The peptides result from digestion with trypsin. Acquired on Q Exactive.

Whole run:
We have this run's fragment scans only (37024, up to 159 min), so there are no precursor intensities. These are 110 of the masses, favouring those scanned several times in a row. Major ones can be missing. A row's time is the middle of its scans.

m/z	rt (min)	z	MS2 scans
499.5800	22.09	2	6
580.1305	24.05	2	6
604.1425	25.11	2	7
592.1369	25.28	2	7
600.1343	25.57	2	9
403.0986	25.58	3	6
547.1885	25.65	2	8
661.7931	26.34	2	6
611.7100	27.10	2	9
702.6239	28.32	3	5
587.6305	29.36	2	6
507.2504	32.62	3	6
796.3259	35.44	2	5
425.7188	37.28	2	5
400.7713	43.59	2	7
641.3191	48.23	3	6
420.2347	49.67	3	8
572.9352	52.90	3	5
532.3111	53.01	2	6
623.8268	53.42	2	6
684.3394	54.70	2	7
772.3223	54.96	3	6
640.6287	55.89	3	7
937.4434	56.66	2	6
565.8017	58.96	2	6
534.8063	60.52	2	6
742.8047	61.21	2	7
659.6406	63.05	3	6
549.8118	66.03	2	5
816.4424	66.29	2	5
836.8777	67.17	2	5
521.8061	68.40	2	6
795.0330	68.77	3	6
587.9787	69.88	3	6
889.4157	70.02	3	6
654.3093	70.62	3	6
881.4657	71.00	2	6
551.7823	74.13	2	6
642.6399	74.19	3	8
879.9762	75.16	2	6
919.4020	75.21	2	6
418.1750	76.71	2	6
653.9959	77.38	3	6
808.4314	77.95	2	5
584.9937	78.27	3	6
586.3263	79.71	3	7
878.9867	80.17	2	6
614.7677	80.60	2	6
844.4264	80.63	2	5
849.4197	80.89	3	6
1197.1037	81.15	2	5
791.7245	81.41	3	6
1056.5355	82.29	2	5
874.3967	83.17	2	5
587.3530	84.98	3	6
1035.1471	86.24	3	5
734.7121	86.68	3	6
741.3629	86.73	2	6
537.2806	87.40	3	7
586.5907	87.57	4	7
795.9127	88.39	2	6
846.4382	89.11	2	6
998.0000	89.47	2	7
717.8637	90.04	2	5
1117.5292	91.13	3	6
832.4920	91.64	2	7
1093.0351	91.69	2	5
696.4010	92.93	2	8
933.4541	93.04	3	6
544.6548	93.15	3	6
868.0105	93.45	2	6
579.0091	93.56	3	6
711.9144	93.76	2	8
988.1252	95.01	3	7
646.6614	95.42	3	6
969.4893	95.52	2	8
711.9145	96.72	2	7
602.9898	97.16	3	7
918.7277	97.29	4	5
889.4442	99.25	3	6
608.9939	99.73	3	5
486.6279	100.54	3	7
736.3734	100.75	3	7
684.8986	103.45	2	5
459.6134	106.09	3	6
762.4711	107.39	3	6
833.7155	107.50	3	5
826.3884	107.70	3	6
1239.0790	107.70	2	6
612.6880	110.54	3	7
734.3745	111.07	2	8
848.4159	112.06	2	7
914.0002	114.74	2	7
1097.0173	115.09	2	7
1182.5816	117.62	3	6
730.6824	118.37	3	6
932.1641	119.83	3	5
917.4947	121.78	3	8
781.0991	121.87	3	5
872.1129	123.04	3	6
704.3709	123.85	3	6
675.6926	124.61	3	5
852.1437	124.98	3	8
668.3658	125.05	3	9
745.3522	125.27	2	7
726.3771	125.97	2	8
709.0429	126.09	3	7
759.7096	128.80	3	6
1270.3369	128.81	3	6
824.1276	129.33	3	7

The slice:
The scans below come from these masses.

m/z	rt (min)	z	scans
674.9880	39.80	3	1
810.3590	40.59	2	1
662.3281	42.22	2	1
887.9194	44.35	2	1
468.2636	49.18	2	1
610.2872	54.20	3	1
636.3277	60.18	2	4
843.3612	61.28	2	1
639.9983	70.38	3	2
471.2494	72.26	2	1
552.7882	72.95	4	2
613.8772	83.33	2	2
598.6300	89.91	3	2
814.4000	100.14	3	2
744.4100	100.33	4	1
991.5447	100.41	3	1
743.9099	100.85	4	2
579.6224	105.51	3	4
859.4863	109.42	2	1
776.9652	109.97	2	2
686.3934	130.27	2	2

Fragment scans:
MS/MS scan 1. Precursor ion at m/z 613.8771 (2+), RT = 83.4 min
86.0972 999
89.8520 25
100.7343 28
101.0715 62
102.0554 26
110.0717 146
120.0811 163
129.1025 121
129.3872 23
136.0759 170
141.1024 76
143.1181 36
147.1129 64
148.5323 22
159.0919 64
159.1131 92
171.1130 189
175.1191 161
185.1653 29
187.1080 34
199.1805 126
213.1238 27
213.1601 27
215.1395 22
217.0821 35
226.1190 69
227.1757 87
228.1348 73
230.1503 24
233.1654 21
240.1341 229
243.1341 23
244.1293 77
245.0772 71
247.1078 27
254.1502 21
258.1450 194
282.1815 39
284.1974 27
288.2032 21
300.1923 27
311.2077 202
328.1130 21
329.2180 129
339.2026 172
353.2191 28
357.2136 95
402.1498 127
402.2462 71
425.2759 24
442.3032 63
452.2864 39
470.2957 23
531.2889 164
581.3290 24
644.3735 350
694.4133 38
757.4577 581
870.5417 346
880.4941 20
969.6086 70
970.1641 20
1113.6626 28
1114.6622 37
Top candidate: LGSVILLENLR [99%]
Fragment matches: [(86.0972, "imm. L/I"), (102.0554, "imm. E"), (143.1181, "a2"), (159.1131, "int(SV-CO)"), (171.1130, "b2"), (175.1191, "y1"), (185.1653, "int(VI-CO)"), (187.1080, "int(SV)"), (199.1805, "int(IL-CO)"), (213.1601, "int(VI)"), (215.1395, "int(LE-CO)"), (226.1190, "int(GSV-H2O)"), (227.1757, "int(IL)"), (228.1348, "int(NL)"), (230.1503, "a3"), (240.1341, "b3-H2O"), (243.1341, "int(LE)"), (244.1293, "int(GSV)"), (258.1450, "b3"), (282.1815, "int(SVI-H2O)"), (288.2032, "y2"), (300.1923, "int(SVI)"), (329.2180, "a4"), (339.2026, "b4-H2O"), (357.2136, "b4"), (402.2462, "y3"), (442.3032, "a5"), (452.2864, "b5-H2O"), (470.2957, "b5"), (531.2889, "y4"), (644.3735, "y5"), (757.4577, "y6"), (870.5417, "y7"), (969.6086, "y8"), (1113.6626, "y10"), (1114.6622, "y10 13C")]

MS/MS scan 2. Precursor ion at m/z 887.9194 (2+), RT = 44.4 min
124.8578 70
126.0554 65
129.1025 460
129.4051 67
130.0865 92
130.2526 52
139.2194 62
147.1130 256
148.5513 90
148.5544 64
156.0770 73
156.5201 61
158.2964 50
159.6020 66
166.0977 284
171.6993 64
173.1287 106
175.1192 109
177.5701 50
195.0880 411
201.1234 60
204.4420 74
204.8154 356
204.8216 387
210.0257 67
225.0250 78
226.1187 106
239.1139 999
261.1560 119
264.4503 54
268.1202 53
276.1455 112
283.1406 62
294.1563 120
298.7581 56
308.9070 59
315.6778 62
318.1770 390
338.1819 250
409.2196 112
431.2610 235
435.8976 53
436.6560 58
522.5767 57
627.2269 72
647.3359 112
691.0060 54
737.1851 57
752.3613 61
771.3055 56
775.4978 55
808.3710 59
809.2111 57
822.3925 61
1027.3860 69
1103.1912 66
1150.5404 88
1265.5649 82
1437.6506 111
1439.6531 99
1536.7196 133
Top candidate: HTVATDTLEC(+57.02)SEIGNK [99%]
Fragment matches: [(129.1025, "y1-H2O"), (130.0865, "y1-NH3"), (147.1130, "y1"), (239.1139, "b2"), (261.1560, "y2"), (318.1770, "y3"), (338.1819, "b3"), (409.2196, "b4"), (431.2610, "y4"), (647.3359, "y6"), (1150.5404, "y10"), (1265.5649, "y11"), (1437.6506, "y13"), (1439.6531, "b13-H2O"), (1536.7196, "y14")]

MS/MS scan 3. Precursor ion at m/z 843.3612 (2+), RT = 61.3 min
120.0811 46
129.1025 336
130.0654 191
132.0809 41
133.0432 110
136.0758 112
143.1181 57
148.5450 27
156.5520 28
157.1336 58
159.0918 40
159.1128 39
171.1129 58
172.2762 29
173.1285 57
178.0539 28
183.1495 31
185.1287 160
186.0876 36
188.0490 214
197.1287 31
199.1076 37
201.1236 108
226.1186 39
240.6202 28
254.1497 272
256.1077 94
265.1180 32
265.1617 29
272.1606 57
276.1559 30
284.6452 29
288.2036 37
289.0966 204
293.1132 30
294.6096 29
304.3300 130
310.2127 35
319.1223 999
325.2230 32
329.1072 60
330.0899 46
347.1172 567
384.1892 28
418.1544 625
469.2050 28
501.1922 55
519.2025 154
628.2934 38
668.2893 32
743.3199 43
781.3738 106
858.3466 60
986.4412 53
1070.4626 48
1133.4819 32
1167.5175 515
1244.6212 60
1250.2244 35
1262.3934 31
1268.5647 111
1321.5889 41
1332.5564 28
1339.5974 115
Top candidate: C(+57.02)WATPSSDLQDDKY [90%]
Fragment matches: [(133.0432, "a1"), (136.0758, "imm. Y"), (159.0918, "imm. W"), (171.1129, "int(TP-CO)"), (199.1076, "int(TP)"), (319.1223, "a2"), (329.1072, "b2-H2O"), (347.1172, "b2"), (418.1544, "b3"), (501.1922, "b4-H2O"), (519.2025, "b4"), (628.2934, "int(PSSDLQ)"), (668.2893, "y5"), (781.3738, "y6"), (1070.4626, "y9"), (1167.5175, "y10"), (1268.5647, "y11"), (1321.5889, "y12-H2O"), (1339.5974, "y12")]

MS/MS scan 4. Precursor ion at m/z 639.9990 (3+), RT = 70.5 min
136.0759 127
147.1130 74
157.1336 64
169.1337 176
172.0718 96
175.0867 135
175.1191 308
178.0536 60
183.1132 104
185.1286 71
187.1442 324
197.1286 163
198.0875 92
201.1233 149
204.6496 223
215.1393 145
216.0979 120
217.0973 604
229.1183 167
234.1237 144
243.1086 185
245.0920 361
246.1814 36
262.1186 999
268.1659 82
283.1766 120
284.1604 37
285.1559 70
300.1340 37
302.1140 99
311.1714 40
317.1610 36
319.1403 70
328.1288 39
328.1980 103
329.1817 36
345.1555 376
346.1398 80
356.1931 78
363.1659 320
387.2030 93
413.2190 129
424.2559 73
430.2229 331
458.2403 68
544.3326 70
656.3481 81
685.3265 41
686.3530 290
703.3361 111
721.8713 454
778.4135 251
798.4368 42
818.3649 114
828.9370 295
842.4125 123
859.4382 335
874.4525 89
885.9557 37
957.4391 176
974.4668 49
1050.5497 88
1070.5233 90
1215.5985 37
Top candidate: FNTLAGNLLDGEEVNRR [99%]
Fragment matches: [(157.1336, "int(LA-CO)"), (172.0718, "int(GN)"), (175.1191, "y1"), (185.1286, "int(LA)"), (187.1442, "int(TL-CO)"), (197.1286, "int(TL-H2O)"), (198.0875, "int(NT-H2O)"), (201.1233, "int(LD-CO)"), (215.1393, "int(TL)"), (216.0979, "int(NT)"), (229.1183, "int(LD)"), (234.1237, "a2"), (243.1086, "int(AGN)"), (245.0920, "b2-NH3"), (262.1186, "b2"), (285.1559, "int(GNL)"), (311.1714, "int(NTL-H2O)"), (329.1817, "int(NTL)"), (345.1555, "b3-H2O"), (346.1398, "b3-NH3"), (356.1931, "int(LAGN)"), (363.1659, "b3"), (430.2229, "y7++"), (458.2403, "b4-H2O"), (544.3326, "y4"), (656.3481, "y5-NH3"), (686.3530, "y12++"), (721.8713, "y13++"), (778.4135, "y14++"), (828.9370, "y15++"), (842.4125, "y7-NH3"), (859.4382, "y7"), (885.9557, "y16++"), (957.4391, "y8-NH3"), (974.4668, "y8"), (1070.5233, "y9-NH3")]

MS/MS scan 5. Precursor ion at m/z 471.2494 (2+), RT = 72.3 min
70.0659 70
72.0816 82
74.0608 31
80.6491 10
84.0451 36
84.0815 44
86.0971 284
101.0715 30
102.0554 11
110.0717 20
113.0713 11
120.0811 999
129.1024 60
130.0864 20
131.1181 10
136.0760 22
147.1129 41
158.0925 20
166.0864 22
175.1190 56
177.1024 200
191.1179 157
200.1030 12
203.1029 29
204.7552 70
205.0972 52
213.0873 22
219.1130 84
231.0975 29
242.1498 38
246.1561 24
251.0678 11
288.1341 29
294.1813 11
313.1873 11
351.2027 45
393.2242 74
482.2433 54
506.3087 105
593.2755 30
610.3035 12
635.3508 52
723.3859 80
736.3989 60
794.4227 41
Top candidate: FAC(+57.02)VLGFK [80%]
Fragment matches: [(72.0816, "imm. V"), (84.0815, "imm. K-NH3"), (86.0971, "imm. L/I"), (120.0811, "imm. F"), (129.1024, "y1-H2O"), (130.0864, "y1-NH3"), (147.1129, "y1"), (177.1024, "int(GF-CO)"), (191.1179, "a2"), (205.0972, "int(GF)"), (219.1130, "b2"), (294.1813, "y2"), (351.2027, "y3"), (723.3859, "y6"), (794.4227, "y7")]

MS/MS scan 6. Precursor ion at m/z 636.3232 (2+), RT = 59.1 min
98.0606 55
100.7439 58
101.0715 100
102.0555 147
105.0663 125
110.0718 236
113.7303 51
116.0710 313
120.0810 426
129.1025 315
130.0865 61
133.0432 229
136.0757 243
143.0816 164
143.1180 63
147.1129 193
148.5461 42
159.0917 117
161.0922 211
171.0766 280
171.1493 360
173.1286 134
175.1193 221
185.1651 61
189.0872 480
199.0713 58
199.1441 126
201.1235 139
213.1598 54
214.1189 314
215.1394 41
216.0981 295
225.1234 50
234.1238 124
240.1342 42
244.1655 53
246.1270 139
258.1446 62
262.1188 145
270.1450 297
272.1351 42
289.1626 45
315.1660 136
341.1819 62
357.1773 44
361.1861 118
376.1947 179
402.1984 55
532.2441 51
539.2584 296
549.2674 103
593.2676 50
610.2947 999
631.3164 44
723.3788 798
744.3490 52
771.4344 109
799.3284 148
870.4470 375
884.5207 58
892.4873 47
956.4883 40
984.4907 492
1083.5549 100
Top candidate: STVNFIAYSNR [99%]
Fragment matches: [(120.0810, "imm. F"), (136.0757, "imm. Y"), (161.0922, "a2"), (171.0766, "b2-H2O"), (173.1286, "int(TV-CO)"), (175.1193, "y1"), (189.0872, "b2"), (201.1235, "int(TV)"), (214.1189, "int(VN)"), (234.1238, "int(NF-CO)"), (262.1188, "int(NF)"), (270.1450, "b3-H2O"), (272.1351, "y2-NH3"), (289.1626, "y2"), (315.1660, "int(TVN)"), (361.1861, "int(VNF)"), (376.1947, "y3"), (402.1984, "b4"), (532.2441, "b5-NH3"), (539.2584, "y4"), (549.2674, "b5"), (593.2676, "y5-NH3"), (610.2947, "y5"), (723.3788, "y6"), (870.4470, "y7"), (984.4907, "y8"), (1083.5549, "y9")]

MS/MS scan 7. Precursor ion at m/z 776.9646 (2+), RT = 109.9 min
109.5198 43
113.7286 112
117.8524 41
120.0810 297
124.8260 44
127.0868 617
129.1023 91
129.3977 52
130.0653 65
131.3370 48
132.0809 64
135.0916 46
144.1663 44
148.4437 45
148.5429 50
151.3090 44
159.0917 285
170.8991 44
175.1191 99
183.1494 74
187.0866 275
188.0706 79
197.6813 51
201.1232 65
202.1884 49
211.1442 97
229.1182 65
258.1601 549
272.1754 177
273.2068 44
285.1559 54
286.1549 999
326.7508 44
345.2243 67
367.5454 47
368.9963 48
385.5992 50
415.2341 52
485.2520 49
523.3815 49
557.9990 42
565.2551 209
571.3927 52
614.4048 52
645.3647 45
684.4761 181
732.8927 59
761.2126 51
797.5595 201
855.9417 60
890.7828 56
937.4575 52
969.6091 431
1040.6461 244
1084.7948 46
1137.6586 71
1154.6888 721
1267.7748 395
Top candidate: VWINAGDIILLGLR [99%]
Fragment matches: [(159.0917, "imm. W"), (175.1191, "y1"), (201.1232, "int(DI-CO)"), (229.1182, "int(DI)"), (258.1601, "a2"), (286.1549, "b2"), (345.2243, "y3"), (485.2520, "int(WINA)"), (571.3927, "y5"), (684.4761, "y6"), (797.5595, "y7"), (969.6091, "y9"), (1040.6461, "y10"), (1137.6586, "y11-NH3"), (1154.6888, "y11"), (1267.7748, "y12")]

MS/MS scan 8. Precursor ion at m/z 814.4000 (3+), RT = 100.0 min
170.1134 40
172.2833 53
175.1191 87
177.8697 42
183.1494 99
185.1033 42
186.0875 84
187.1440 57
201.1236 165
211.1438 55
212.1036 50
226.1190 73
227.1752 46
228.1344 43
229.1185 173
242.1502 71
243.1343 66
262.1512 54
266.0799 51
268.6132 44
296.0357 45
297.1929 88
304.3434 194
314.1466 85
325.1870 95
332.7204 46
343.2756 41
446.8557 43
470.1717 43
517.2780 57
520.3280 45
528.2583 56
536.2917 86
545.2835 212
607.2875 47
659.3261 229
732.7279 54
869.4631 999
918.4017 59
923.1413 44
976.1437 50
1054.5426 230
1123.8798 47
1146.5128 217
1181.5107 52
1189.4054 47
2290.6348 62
Top candidate: GPAVMAEDFLDIQGQPINPWSR [90%]
Fragment matches: [(175.1191, "y1"), (183.1494, "int(PI-CO)"), (186.0875, "int(QG)"), (201.1236, "int(LD-CO)"), (211.1438, "int(PI)"), (212.1036, "int(NP)"), (226.1190, "b3"), (228.1344, "int(IN)"), (229.1185, "int(LD)"), (242.1502, "int(IQ)"), (262.1512, "y2"), (297.1929, "a4"), (314.1466, "int(QGQ)"), (325.1870, "b4"), (528.2583, "y4-NH3"), (545.2835, "y4"), (659.3261, "y5"), (869.4631, "y7"), (918.4017, "b9"), (1054.5426, "y9"), (1146.5128, "b11")]

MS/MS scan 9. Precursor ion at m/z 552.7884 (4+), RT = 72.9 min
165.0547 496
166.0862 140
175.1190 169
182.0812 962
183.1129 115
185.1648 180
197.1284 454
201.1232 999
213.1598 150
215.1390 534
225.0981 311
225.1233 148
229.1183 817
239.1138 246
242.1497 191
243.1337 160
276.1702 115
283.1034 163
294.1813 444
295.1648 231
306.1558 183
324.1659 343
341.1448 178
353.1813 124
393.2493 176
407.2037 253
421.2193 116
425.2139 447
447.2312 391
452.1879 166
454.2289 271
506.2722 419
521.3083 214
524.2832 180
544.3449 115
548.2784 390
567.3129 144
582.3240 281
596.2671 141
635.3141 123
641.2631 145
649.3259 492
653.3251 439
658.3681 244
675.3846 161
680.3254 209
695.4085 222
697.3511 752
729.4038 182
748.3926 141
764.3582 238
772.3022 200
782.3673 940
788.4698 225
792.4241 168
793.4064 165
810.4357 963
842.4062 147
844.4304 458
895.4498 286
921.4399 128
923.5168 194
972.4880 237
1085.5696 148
Top candidate: SVHTVEEIVELQDAHQVFK [99%]
Fragment matches: [(197.1284, "y3++"), (276.1702, "y2-H2O"), (294.1813, "y2"), (306.1558, "b3-H2O"), (324.1659, "b3"), (393.2493, "y3"), (407.2037, "b4-H2O"), (425.2139, "b4"), (452.1879, "int(QDAH)"), (506.2722, "b5-H2O"), (521.3083, "y4"), (524.2832, "b5"), (635.3141, "b6-H2O"), (653.3251, "b6"), (658.3681, "y5"), (729.4038, "y6"), (764.3582, "b7-H2O"), (782.3673, "b7"), (844.4304, "y7"), (895.4498, "b8"), (972.4880, "y8"), (1085.5696, "y9")]

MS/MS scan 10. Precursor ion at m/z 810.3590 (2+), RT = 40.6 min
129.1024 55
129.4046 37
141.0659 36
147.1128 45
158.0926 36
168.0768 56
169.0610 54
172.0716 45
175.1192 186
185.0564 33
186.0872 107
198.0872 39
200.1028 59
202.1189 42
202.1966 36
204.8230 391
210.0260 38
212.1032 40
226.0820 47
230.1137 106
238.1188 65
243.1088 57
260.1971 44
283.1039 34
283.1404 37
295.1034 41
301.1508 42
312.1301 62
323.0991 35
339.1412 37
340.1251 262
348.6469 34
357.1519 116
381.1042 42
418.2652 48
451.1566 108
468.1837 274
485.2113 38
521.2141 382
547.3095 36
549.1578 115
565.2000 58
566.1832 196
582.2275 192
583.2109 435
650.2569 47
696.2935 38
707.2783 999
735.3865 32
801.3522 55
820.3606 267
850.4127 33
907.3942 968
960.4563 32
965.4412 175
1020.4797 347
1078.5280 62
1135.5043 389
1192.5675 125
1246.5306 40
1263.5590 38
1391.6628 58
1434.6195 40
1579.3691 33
Top candidate: QGGNQDISIGEGC(+57.02)ER [99%]
Fragment matches: [(158.0926, "a2"), (168.0768, "b2-H2O"), (169.0610, "b2-NH3"), (172.0716, "int(GN)"), (175.1192, "y1"), (186.0872, "b2"), (226.0820, "b3-NH3"), (243.1088, "b3"), (339.1412, "b4-H2O"), (340.1251, "b4-NH3"), (357.1519, "b4"), (468.1837, "b5-NH3"), (485.2113, "b5"), (521.2141, "y4"), (582.2275, "b6-H2O"), (583.2109, "b6-NH3"), (650.2569, "y5"), (696.2935, "b7-NH3"), (707.2783, "y6"), (801.3522, "precursor-H2O++"), (820.3606, "y7"), (907.3942, "y8"), (1020.4797, "y9"), (1135.5043, "y10"), (1246.5306, "y11-NH3"), (1263.5590, "y11"), (1434.6195, "y13")]

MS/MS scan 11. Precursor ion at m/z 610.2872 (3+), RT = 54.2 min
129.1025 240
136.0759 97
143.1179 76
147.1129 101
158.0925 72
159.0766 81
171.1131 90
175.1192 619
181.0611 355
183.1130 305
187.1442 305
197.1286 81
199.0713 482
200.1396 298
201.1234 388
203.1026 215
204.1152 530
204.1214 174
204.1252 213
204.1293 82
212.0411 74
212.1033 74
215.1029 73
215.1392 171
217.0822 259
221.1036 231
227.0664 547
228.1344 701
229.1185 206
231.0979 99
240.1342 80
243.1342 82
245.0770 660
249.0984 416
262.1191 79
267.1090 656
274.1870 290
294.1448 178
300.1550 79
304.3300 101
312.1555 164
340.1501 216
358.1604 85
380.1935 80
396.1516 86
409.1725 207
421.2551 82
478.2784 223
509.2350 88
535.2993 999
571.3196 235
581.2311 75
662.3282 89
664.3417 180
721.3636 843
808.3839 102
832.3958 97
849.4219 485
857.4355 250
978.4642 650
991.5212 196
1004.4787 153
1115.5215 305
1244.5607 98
Top candidate: EDLNLEHEQGEGGFVR [99%]
Fragment matches: [(158.0925, "y1-NH3"), (175.1192, "y1"), (200.1396, "int(LN-CO)"), (201.1234, "int(DL-CO)"), (215.1392, "int(LE-CO)"), (217.0822, "a2"), (227.0664, "b2-H2O"), (228.1344, "int(LN)"), (229.1185, "int(DL)"), (243.1342, "int(LE)"), (245.0770, "b2"), (249.0984, "int(EH-H2O)"), (262.1191, "int(GGF)"), (267.1090, "int(EH)"), (274.1870, "y2"), (340.1501, "b3-H2O"), (358.1604, "b3"), (380.1935, "int(LEH)"), (396.1516, "int(EHE)"), (421.2551, "y3"), (478.2784, "y4"), (509.2350, "int(LEHE)"), (535.2993, "y5"), (664.3417, "y6"), (721.3636, "y7"), (832.3958, "y8-NH3"), (849.4219, "y8"), (978.4642, "y9"), (1115.5215, "y10"), (1244.5607, "y11")]

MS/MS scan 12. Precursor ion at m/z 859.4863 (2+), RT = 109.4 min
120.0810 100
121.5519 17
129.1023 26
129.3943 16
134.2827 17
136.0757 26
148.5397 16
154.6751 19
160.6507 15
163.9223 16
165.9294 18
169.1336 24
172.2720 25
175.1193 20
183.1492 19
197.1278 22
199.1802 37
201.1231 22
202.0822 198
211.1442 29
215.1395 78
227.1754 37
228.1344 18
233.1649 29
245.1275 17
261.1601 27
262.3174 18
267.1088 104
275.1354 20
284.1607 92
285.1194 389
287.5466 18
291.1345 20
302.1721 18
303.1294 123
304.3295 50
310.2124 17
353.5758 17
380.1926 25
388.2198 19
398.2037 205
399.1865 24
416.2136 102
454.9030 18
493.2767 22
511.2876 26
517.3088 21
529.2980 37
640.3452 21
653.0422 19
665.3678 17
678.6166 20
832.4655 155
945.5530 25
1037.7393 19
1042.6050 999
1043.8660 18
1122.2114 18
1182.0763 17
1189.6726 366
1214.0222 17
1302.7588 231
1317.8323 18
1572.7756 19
Top candidate: NSTILFPLPVNFLSR [99%]
Fragment matches: [(120.0810, "imm. F"), (169.1336, "int(PV-CO)"), (175.1193, "y1"), (183.1492, "int(PL-CO)"), (197.1278, "int(PV)"), (199.1802, "int(IL-CO)"), (201.1231, "int(LS)"), (202.0822, "b2"), (211.1442, "int(PL)"), (215.1395, "int(TI)"), (227.1754, "int(IL)"), (233.1649, "int(LF-CO)"), (245.1275, "y2-NH3"), (261.1601, "int(LF)"), (275.1354, "a3"), (284.1607, "int(STI-H2O)"), (285.1194, "b3-H2O"), (302.1721, "int(STI)"), (303.1294, "b3"), (310.2124, "int(LPV)"), (388.2198, "a4"), (398.2037, "b4-H2O"), (399.1865, "b4-NH3"), (416.2136, "b4"), (511.2876, "b5-H2O"), (529.2980, "b5"), (832.4655, "y7"), (945.5530, "y8"), (1042.6050, "y9"), (1189.6726, "y10"), (1302.7588, "y11")]

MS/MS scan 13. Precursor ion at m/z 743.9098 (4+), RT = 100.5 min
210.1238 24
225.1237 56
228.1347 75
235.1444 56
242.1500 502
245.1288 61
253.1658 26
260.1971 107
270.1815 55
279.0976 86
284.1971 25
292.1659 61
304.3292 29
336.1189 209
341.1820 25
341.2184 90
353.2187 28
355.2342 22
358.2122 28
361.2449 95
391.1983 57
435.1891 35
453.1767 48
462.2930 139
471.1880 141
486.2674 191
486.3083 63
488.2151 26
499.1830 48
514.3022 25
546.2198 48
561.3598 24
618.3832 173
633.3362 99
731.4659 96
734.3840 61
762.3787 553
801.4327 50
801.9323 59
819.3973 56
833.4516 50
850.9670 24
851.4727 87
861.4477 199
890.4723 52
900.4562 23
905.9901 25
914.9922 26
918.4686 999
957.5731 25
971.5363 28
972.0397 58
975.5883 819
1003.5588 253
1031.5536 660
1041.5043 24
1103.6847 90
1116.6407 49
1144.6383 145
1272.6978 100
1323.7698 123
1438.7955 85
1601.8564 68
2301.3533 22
Top candidate: LRTDFEVGILQVYDGYKPFIGVTTLK [99%]
Fragment matches: [(228.1347, "int(QV)"), (242.1500, "int(LQ)"), (245.1288, "int(PF)"), (253.1658, "b2-NH3"), (260.1971, "y2"), (270.1815, "int(VGI)"), (279.0976, "int(YD)"), (284.1971, "int(GIL)"), (292.1659, "int(YK)"), (336.1189, "int(YDG)"), (341.2184, "int(LQV)"), (355.2342, "int(ILQ)"), (358.2122, "int(PFI)"), (361.2449, "y3"), (391.1983, "int(QVY)"), (435.1891, "int(VYDG)"), (462.2930, "y4"), (486.2674, "b4"), (486.3083, "int(KPFI)"), (499.1830, "int(YDGY)"), (514.3022, "int(PFIGV)"), (561.3598, "y5"), (618.3832, "y6"), (633.3362, "b5"), (731.4659, "y7"), (734.3840, "a6"), (762.3787, "b6"), (801.4327, "y14++"), (801.9323, "y14++ 13C"), (833.4516, "a7"), (850.9670, "y15++"), (861.4477, "b7"), (890.4723, "a8"), (900.4562, "b8-H2O"), (905.9901, "y16-H2O++"), (914.9922, "y16++"), (918.4686, "b8"), (957.5731, "y9-H2O"), (971.5363, "y17++"), (972.0397, "y17++ 13C"), (975.5883, "y9"), (1003.5588, "a9"), (1031.5536, "b9"), (1103.6847, "y10"), (1116.6407, "a10"), (1144.6383, "b10"), (1272.6978, "b11"), (1323.7698, "y12"), (1438.7955, "y13"), (1601.8564, "y14")]

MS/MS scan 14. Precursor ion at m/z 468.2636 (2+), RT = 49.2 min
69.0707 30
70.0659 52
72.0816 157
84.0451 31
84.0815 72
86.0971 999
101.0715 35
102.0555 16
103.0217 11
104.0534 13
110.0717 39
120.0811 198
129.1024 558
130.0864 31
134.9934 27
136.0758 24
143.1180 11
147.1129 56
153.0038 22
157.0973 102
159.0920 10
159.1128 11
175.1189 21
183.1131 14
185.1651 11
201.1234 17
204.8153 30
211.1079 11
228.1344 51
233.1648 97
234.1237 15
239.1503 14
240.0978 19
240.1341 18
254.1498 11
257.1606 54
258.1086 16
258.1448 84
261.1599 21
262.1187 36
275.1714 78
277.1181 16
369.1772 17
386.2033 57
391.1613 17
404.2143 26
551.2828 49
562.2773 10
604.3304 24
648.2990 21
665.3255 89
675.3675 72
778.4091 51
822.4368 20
Top candidate: IFASLEQK [95%]
Fragment matches: [(84.0451, "imm. E-H2O"), (84.0815, "imm. K-NH3"), (86.0971, "imm. L/I"), (101.0715, "imm. Q"), (102.0555, "imm. E"), (120.0811, "imm. F"), (129.1024, "y1-H2O"), (130.0864, "y1-NH3"), (147.1129, "y1"), (183.1131, "int(SL-H2O)"), (201.1234, "int(SL)"), (233.1648, "a2"), (240.0978, "int(EQ-H2O)"), (257.1606, "y2-H2O"), (258.1086, "int(EQ)"), (258.1448, "y2-NH3"), (261.1599, "b2"), (275.1714, "y2"), (386.2033, "y3-H2O"), (404.2143, "y3"), (604.3304, "y5"), (675.3675, "y6"), (822.4368, "y7")]

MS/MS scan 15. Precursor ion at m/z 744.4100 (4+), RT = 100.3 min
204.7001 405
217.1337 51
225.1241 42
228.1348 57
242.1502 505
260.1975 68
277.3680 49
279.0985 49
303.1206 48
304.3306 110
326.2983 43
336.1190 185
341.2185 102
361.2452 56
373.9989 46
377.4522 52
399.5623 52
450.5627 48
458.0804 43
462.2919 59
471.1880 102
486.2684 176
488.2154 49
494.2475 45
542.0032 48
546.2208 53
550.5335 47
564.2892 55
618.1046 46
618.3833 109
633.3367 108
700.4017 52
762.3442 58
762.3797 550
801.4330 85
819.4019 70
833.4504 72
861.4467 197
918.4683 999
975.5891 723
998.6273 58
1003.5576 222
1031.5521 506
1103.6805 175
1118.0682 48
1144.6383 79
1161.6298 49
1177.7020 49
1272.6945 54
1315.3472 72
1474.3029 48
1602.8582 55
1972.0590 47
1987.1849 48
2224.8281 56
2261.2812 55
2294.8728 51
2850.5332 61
Top candidate: LRTDFEVGILQVYDGYKPFIGVTTLK at M+2 [99%]
Fragment matches: [(228.1348, "int(QV)"), (242.1502, "int(LQ)"), (260.1975, "y2"), (279.0985, "int(YD)"), (336.1190, "int(YDG)"), (341.2185, "int(LQV)"), (361.2452, "y3"), (462.2919, "y4"), (486.2684, "b4"), (618.3833, "y6"), (633.3367, "b5"), (762.3797, "b6"), (801.4330, "y14++"), (833.4504, "a7"), (861.4467, "b7"), (918.4683, "b8"), (975.5891, "y9"), (1003.5576, "a9"), (1031.5521, "b9"), (1103.6805, "y10"), (1144.6383, "b10"), (1272.6945, "b11")]

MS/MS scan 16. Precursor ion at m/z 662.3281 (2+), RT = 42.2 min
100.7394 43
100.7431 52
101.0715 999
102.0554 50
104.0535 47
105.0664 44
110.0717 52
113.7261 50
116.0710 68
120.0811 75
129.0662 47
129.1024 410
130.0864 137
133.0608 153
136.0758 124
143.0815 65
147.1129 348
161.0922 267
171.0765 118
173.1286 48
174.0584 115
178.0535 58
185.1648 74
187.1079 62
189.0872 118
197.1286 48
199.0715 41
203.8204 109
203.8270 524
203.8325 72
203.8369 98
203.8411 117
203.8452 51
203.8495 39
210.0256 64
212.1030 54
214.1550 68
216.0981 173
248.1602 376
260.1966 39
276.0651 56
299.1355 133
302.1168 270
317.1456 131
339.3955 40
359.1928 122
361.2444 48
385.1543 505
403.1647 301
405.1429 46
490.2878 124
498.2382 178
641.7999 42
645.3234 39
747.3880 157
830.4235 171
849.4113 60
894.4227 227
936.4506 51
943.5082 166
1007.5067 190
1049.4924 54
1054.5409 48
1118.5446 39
Top candidate: unknown

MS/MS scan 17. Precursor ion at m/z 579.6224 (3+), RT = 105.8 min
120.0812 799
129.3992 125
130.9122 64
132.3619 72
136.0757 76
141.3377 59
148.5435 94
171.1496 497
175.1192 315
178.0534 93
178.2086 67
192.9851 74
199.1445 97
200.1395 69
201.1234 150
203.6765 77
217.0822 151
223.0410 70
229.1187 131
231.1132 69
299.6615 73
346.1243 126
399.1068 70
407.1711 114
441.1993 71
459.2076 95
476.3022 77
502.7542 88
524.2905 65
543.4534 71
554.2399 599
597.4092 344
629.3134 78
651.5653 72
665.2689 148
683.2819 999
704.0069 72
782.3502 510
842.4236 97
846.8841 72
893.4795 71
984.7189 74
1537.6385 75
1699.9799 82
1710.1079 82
Top candidate: VVTDELANLVEFCER [99%]
Fragment matches: [(120.0812, "imm. F"), (171.1496, "a2"), (175.1192, "y1"), (199.1445, "b2"), (201.1234, "int(VT)"), (217.0822, "int(TD)"), (229.1187, "int(VE)"), (346.1243, "int(TDE)"), (407.1711, "y3"), (459.2076, "int(TDEL)"), (554.2399, "y4"), (665.2689, "y5-H2O"), (683.2819, "y5"), (782.3502, "y6"), (842.4236, "b8")]

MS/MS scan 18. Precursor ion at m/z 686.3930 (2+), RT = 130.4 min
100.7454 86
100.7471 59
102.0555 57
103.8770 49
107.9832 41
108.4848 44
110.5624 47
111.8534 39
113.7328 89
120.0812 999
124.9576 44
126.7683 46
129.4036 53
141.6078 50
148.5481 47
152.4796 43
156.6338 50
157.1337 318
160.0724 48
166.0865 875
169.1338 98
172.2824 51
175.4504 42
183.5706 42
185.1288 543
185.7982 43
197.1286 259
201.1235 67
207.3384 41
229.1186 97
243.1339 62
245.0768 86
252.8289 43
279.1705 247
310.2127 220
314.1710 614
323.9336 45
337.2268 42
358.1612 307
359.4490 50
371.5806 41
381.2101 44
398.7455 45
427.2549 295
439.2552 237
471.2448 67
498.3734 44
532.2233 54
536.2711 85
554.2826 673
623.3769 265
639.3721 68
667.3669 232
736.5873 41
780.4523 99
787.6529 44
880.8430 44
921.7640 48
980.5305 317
Top candidate: LAELPVLEDLLF [99%]
Fragment matches: [(102.0555, "imm. E"), (120.0812, "imm. F"), (157.1337, "a2"), (166.0865, "y1"), (169.1338, "int(PV-CO)"), (185.1288, "b2"), (197.1286, "int(PV)"), (201.1235, "int(DL-CO)"), (229.1186, "int(DL)"), (243.1339, "int(EL)"), (245.0768, "int(ED)"), (279.1705, "y2"), (310.2127, "int(LPV)"), (314.1710, "b3"), (358.1612, "int(LED)"), (427.2549, "b4"), (439.2552, "int(ELPV)"), (471.2448, "int(LEDL)"), (554.2826, "int(PVLED)"), (623.3769, "b6"), (667.3669, "int(PVLEDL)"), (980.5305, "b9")]

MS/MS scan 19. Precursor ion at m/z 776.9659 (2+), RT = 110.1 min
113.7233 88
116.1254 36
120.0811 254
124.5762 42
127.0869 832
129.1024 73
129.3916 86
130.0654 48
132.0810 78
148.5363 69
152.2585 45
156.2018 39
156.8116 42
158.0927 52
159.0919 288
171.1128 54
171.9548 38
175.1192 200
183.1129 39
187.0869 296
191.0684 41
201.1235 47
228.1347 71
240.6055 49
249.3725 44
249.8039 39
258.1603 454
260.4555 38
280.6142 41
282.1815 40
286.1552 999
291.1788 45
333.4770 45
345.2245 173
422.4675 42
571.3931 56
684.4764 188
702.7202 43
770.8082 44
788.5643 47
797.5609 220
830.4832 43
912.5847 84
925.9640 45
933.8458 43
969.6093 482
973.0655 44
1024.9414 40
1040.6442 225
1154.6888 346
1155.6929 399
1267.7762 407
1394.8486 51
Same precursor as scan 7 and at about the same time. Shared peaks include that scan's y3, y5, y6, y7, y9, y10, y11 and y12.
Top candidate: VWINAGDIILLGLR [99%]
Fragment matches: [(158.0927, "y1-NH3"), (159.0919, "imm. W"), (171.1128, "int(LG)"), (175.1192, "y1"), (228.1347, "int(IN)"), (258.1603, "a2"), (286.1552, "b2"), (345.2245, "y3"), (571.3931, "y5"), (684.4764, "y6"), (797.5609, "y7"), (912.5847, "y8"), (969.6093, "y9"), (1040.6442, "y10"), (1154.6888, "y11"), (1155.6929, "y11 13C"), (1267.7762, "y12")]

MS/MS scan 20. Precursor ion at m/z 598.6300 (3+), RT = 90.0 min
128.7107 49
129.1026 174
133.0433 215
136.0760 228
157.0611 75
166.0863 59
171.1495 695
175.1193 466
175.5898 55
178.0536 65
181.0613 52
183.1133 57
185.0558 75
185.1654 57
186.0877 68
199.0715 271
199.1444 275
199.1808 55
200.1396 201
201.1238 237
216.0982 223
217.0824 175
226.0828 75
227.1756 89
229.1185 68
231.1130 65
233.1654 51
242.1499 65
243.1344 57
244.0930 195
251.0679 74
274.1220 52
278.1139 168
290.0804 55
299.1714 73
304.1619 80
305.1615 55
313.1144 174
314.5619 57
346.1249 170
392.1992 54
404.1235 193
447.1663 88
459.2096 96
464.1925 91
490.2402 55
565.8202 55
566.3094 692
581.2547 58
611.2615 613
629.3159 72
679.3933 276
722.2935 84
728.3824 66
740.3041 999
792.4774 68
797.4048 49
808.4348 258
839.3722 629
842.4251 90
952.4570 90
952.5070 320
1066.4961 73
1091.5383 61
Compared with scan 17, the neutral mass is about 57.02 Da heavier. The peaks in common include that scan's b2, b8 and y1. Moved by the same mass: scan 17's y3 to 464.1925, y4 to 611.2615, y5 to 740.3041, y6 to 839.3722.
Top candidate: VVTDELANLVEFC(+57.02)ER [99%]
Fragment matches: [(133.0433, "imm. C(cam)"), (171.1495, "a2"), (175.1193, "y1"), (183.1133, "int(VT-H2O)"), (186.0877, "int(AN)"), (199.0715, "int(TD-H2O)"), (199.1444, "b2"), (201.1238, "int(VT)"), (217.0824, "int(TD)"), (229.1185, "int(VE)"), (243.1344, "int(EL)"), (290.0804, "int(C(+57.02)E)"), (299.1714, "int(LAN)"), (304.1619, "y2"), (346.1249, "int(TDE)"), (447.1663, "y3-NH3"), (459.2096, "int(TDEL)"), (464.1925, "y3"), (611.2615, "y4"), (722.2935, "y5-H2O"), (728.3824, "b7"), (740.3041, "y5"), (839.3722, "y6"), (842.4251, "b8"), (952.4570, "y7"), (1066.4961, "y8")]

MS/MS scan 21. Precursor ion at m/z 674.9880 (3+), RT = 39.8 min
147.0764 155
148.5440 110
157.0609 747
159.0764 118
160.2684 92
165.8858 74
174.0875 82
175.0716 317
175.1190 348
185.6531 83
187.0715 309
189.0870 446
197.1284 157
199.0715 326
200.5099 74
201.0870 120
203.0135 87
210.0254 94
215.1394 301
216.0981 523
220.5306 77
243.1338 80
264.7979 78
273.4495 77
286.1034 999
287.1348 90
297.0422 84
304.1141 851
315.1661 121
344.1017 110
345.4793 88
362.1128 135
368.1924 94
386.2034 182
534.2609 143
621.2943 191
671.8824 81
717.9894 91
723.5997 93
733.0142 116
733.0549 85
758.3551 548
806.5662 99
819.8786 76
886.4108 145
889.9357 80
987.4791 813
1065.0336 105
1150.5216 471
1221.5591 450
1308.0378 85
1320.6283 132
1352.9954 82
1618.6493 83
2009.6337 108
Top candidate: SSEIASQVAYTQHSSGQSR [99%]
Fragment matches: [(147.0764, "a2"), (157.0609, "b2-H2O"), (159.0764, "int(AS)"), (175.0716, "b2"), (175.1190, "y1"), (215.1394, "int(EI-CO)"), (216.0981, "int(SQ)"), (243.1338, "int(EI)"), (286.1034, "b3-H2O"), (287.1348, "int(ASQ)"), (304.1141, "b3"), (315.1661, "int(SQV)"), (386.2034, "int(ASQV)"), (534.2609, "y5"), (621.2943, "y6"), (758.3551, "y7"), (886.4108, "y8"), (1150.5216, "y10"), (1221.5591, "y11"), (1320.6283, "y12")]

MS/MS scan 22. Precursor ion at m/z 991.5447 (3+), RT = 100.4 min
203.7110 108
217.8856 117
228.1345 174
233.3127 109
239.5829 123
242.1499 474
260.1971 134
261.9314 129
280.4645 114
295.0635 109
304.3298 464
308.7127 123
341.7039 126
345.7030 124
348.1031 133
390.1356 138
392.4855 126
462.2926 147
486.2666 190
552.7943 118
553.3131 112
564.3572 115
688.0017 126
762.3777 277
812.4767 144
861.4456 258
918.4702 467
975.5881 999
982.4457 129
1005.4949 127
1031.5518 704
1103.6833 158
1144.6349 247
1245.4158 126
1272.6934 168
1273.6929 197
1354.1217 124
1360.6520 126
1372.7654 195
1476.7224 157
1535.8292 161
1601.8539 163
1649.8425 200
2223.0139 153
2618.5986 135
Same neutral mass as scan 13, at another charge and at about the same time. Recurring here: scan 13's b9, b10, b11, y2, y4, y9, y10 and y14.
Top candidate: LRTDFEVGILQVYDGYKPFIGVTTLK [99%]
Fragment matches: [(228.1345, "int(QV)"), (242.1499, "int(LQ)"), (260.1971, "y2"), (462.2926, "y4"), (486.2666, "b4"), (762.3777, "b6"), (861.4456, "b7"), (918.4702, "b8"), (975.5881, "y9"), (1031.5518, "b9"), (1103.6833, "y10"), (1144.6349, "b10"), (1272.6934, "b11"), (1273.6929, "b11 13C"), (1601.8539, "y14"), (1649.8425, "b14")]

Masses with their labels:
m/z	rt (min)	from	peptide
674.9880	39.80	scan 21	SSEIASQVAYTQHSSGQSR
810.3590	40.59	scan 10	QGGNQDISIGEGC(+57.02)ER
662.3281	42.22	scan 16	not assigned
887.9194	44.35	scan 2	HTVATDTLEC(+57.02)SEIGNK
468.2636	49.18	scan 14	IFASLEQK
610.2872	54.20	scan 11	EDLNLEHEQGEGGFVR
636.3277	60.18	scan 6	STVNFIAYSNR
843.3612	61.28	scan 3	C(+57.02)WATPSSDLQDDKY
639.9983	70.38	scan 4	FNTLAGNLLDGEEVNRR
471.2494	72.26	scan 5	FAC(+57.02)VLGFK (uncertain)
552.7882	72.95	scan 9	SVHTVEEIVELQDAHQVFK
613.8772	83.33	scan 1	LGSVILLENLR
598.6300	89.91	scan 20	VVTDELANLVEFC(+57.02)ER
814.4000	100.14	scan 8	GPAVMAEDFLDIQGQPINPWSR
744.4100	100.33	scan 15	LRTDFEVGILQVYDGYKPFIGVTTLK at M+2
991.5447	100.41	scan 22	LRTDFEVGILQVYDGYKPFIGVTTLK
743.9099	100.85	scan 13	LRTDFEVGILQVYDGYKPFIGVTTLK
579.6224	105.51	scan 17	VVTDELANLVEFCER
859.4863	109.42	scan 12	NSTILFPLPVNFLSR
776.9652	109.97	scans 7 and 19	VWINAGDIILLGLR
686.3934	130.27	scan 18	LAELPVLEDLLF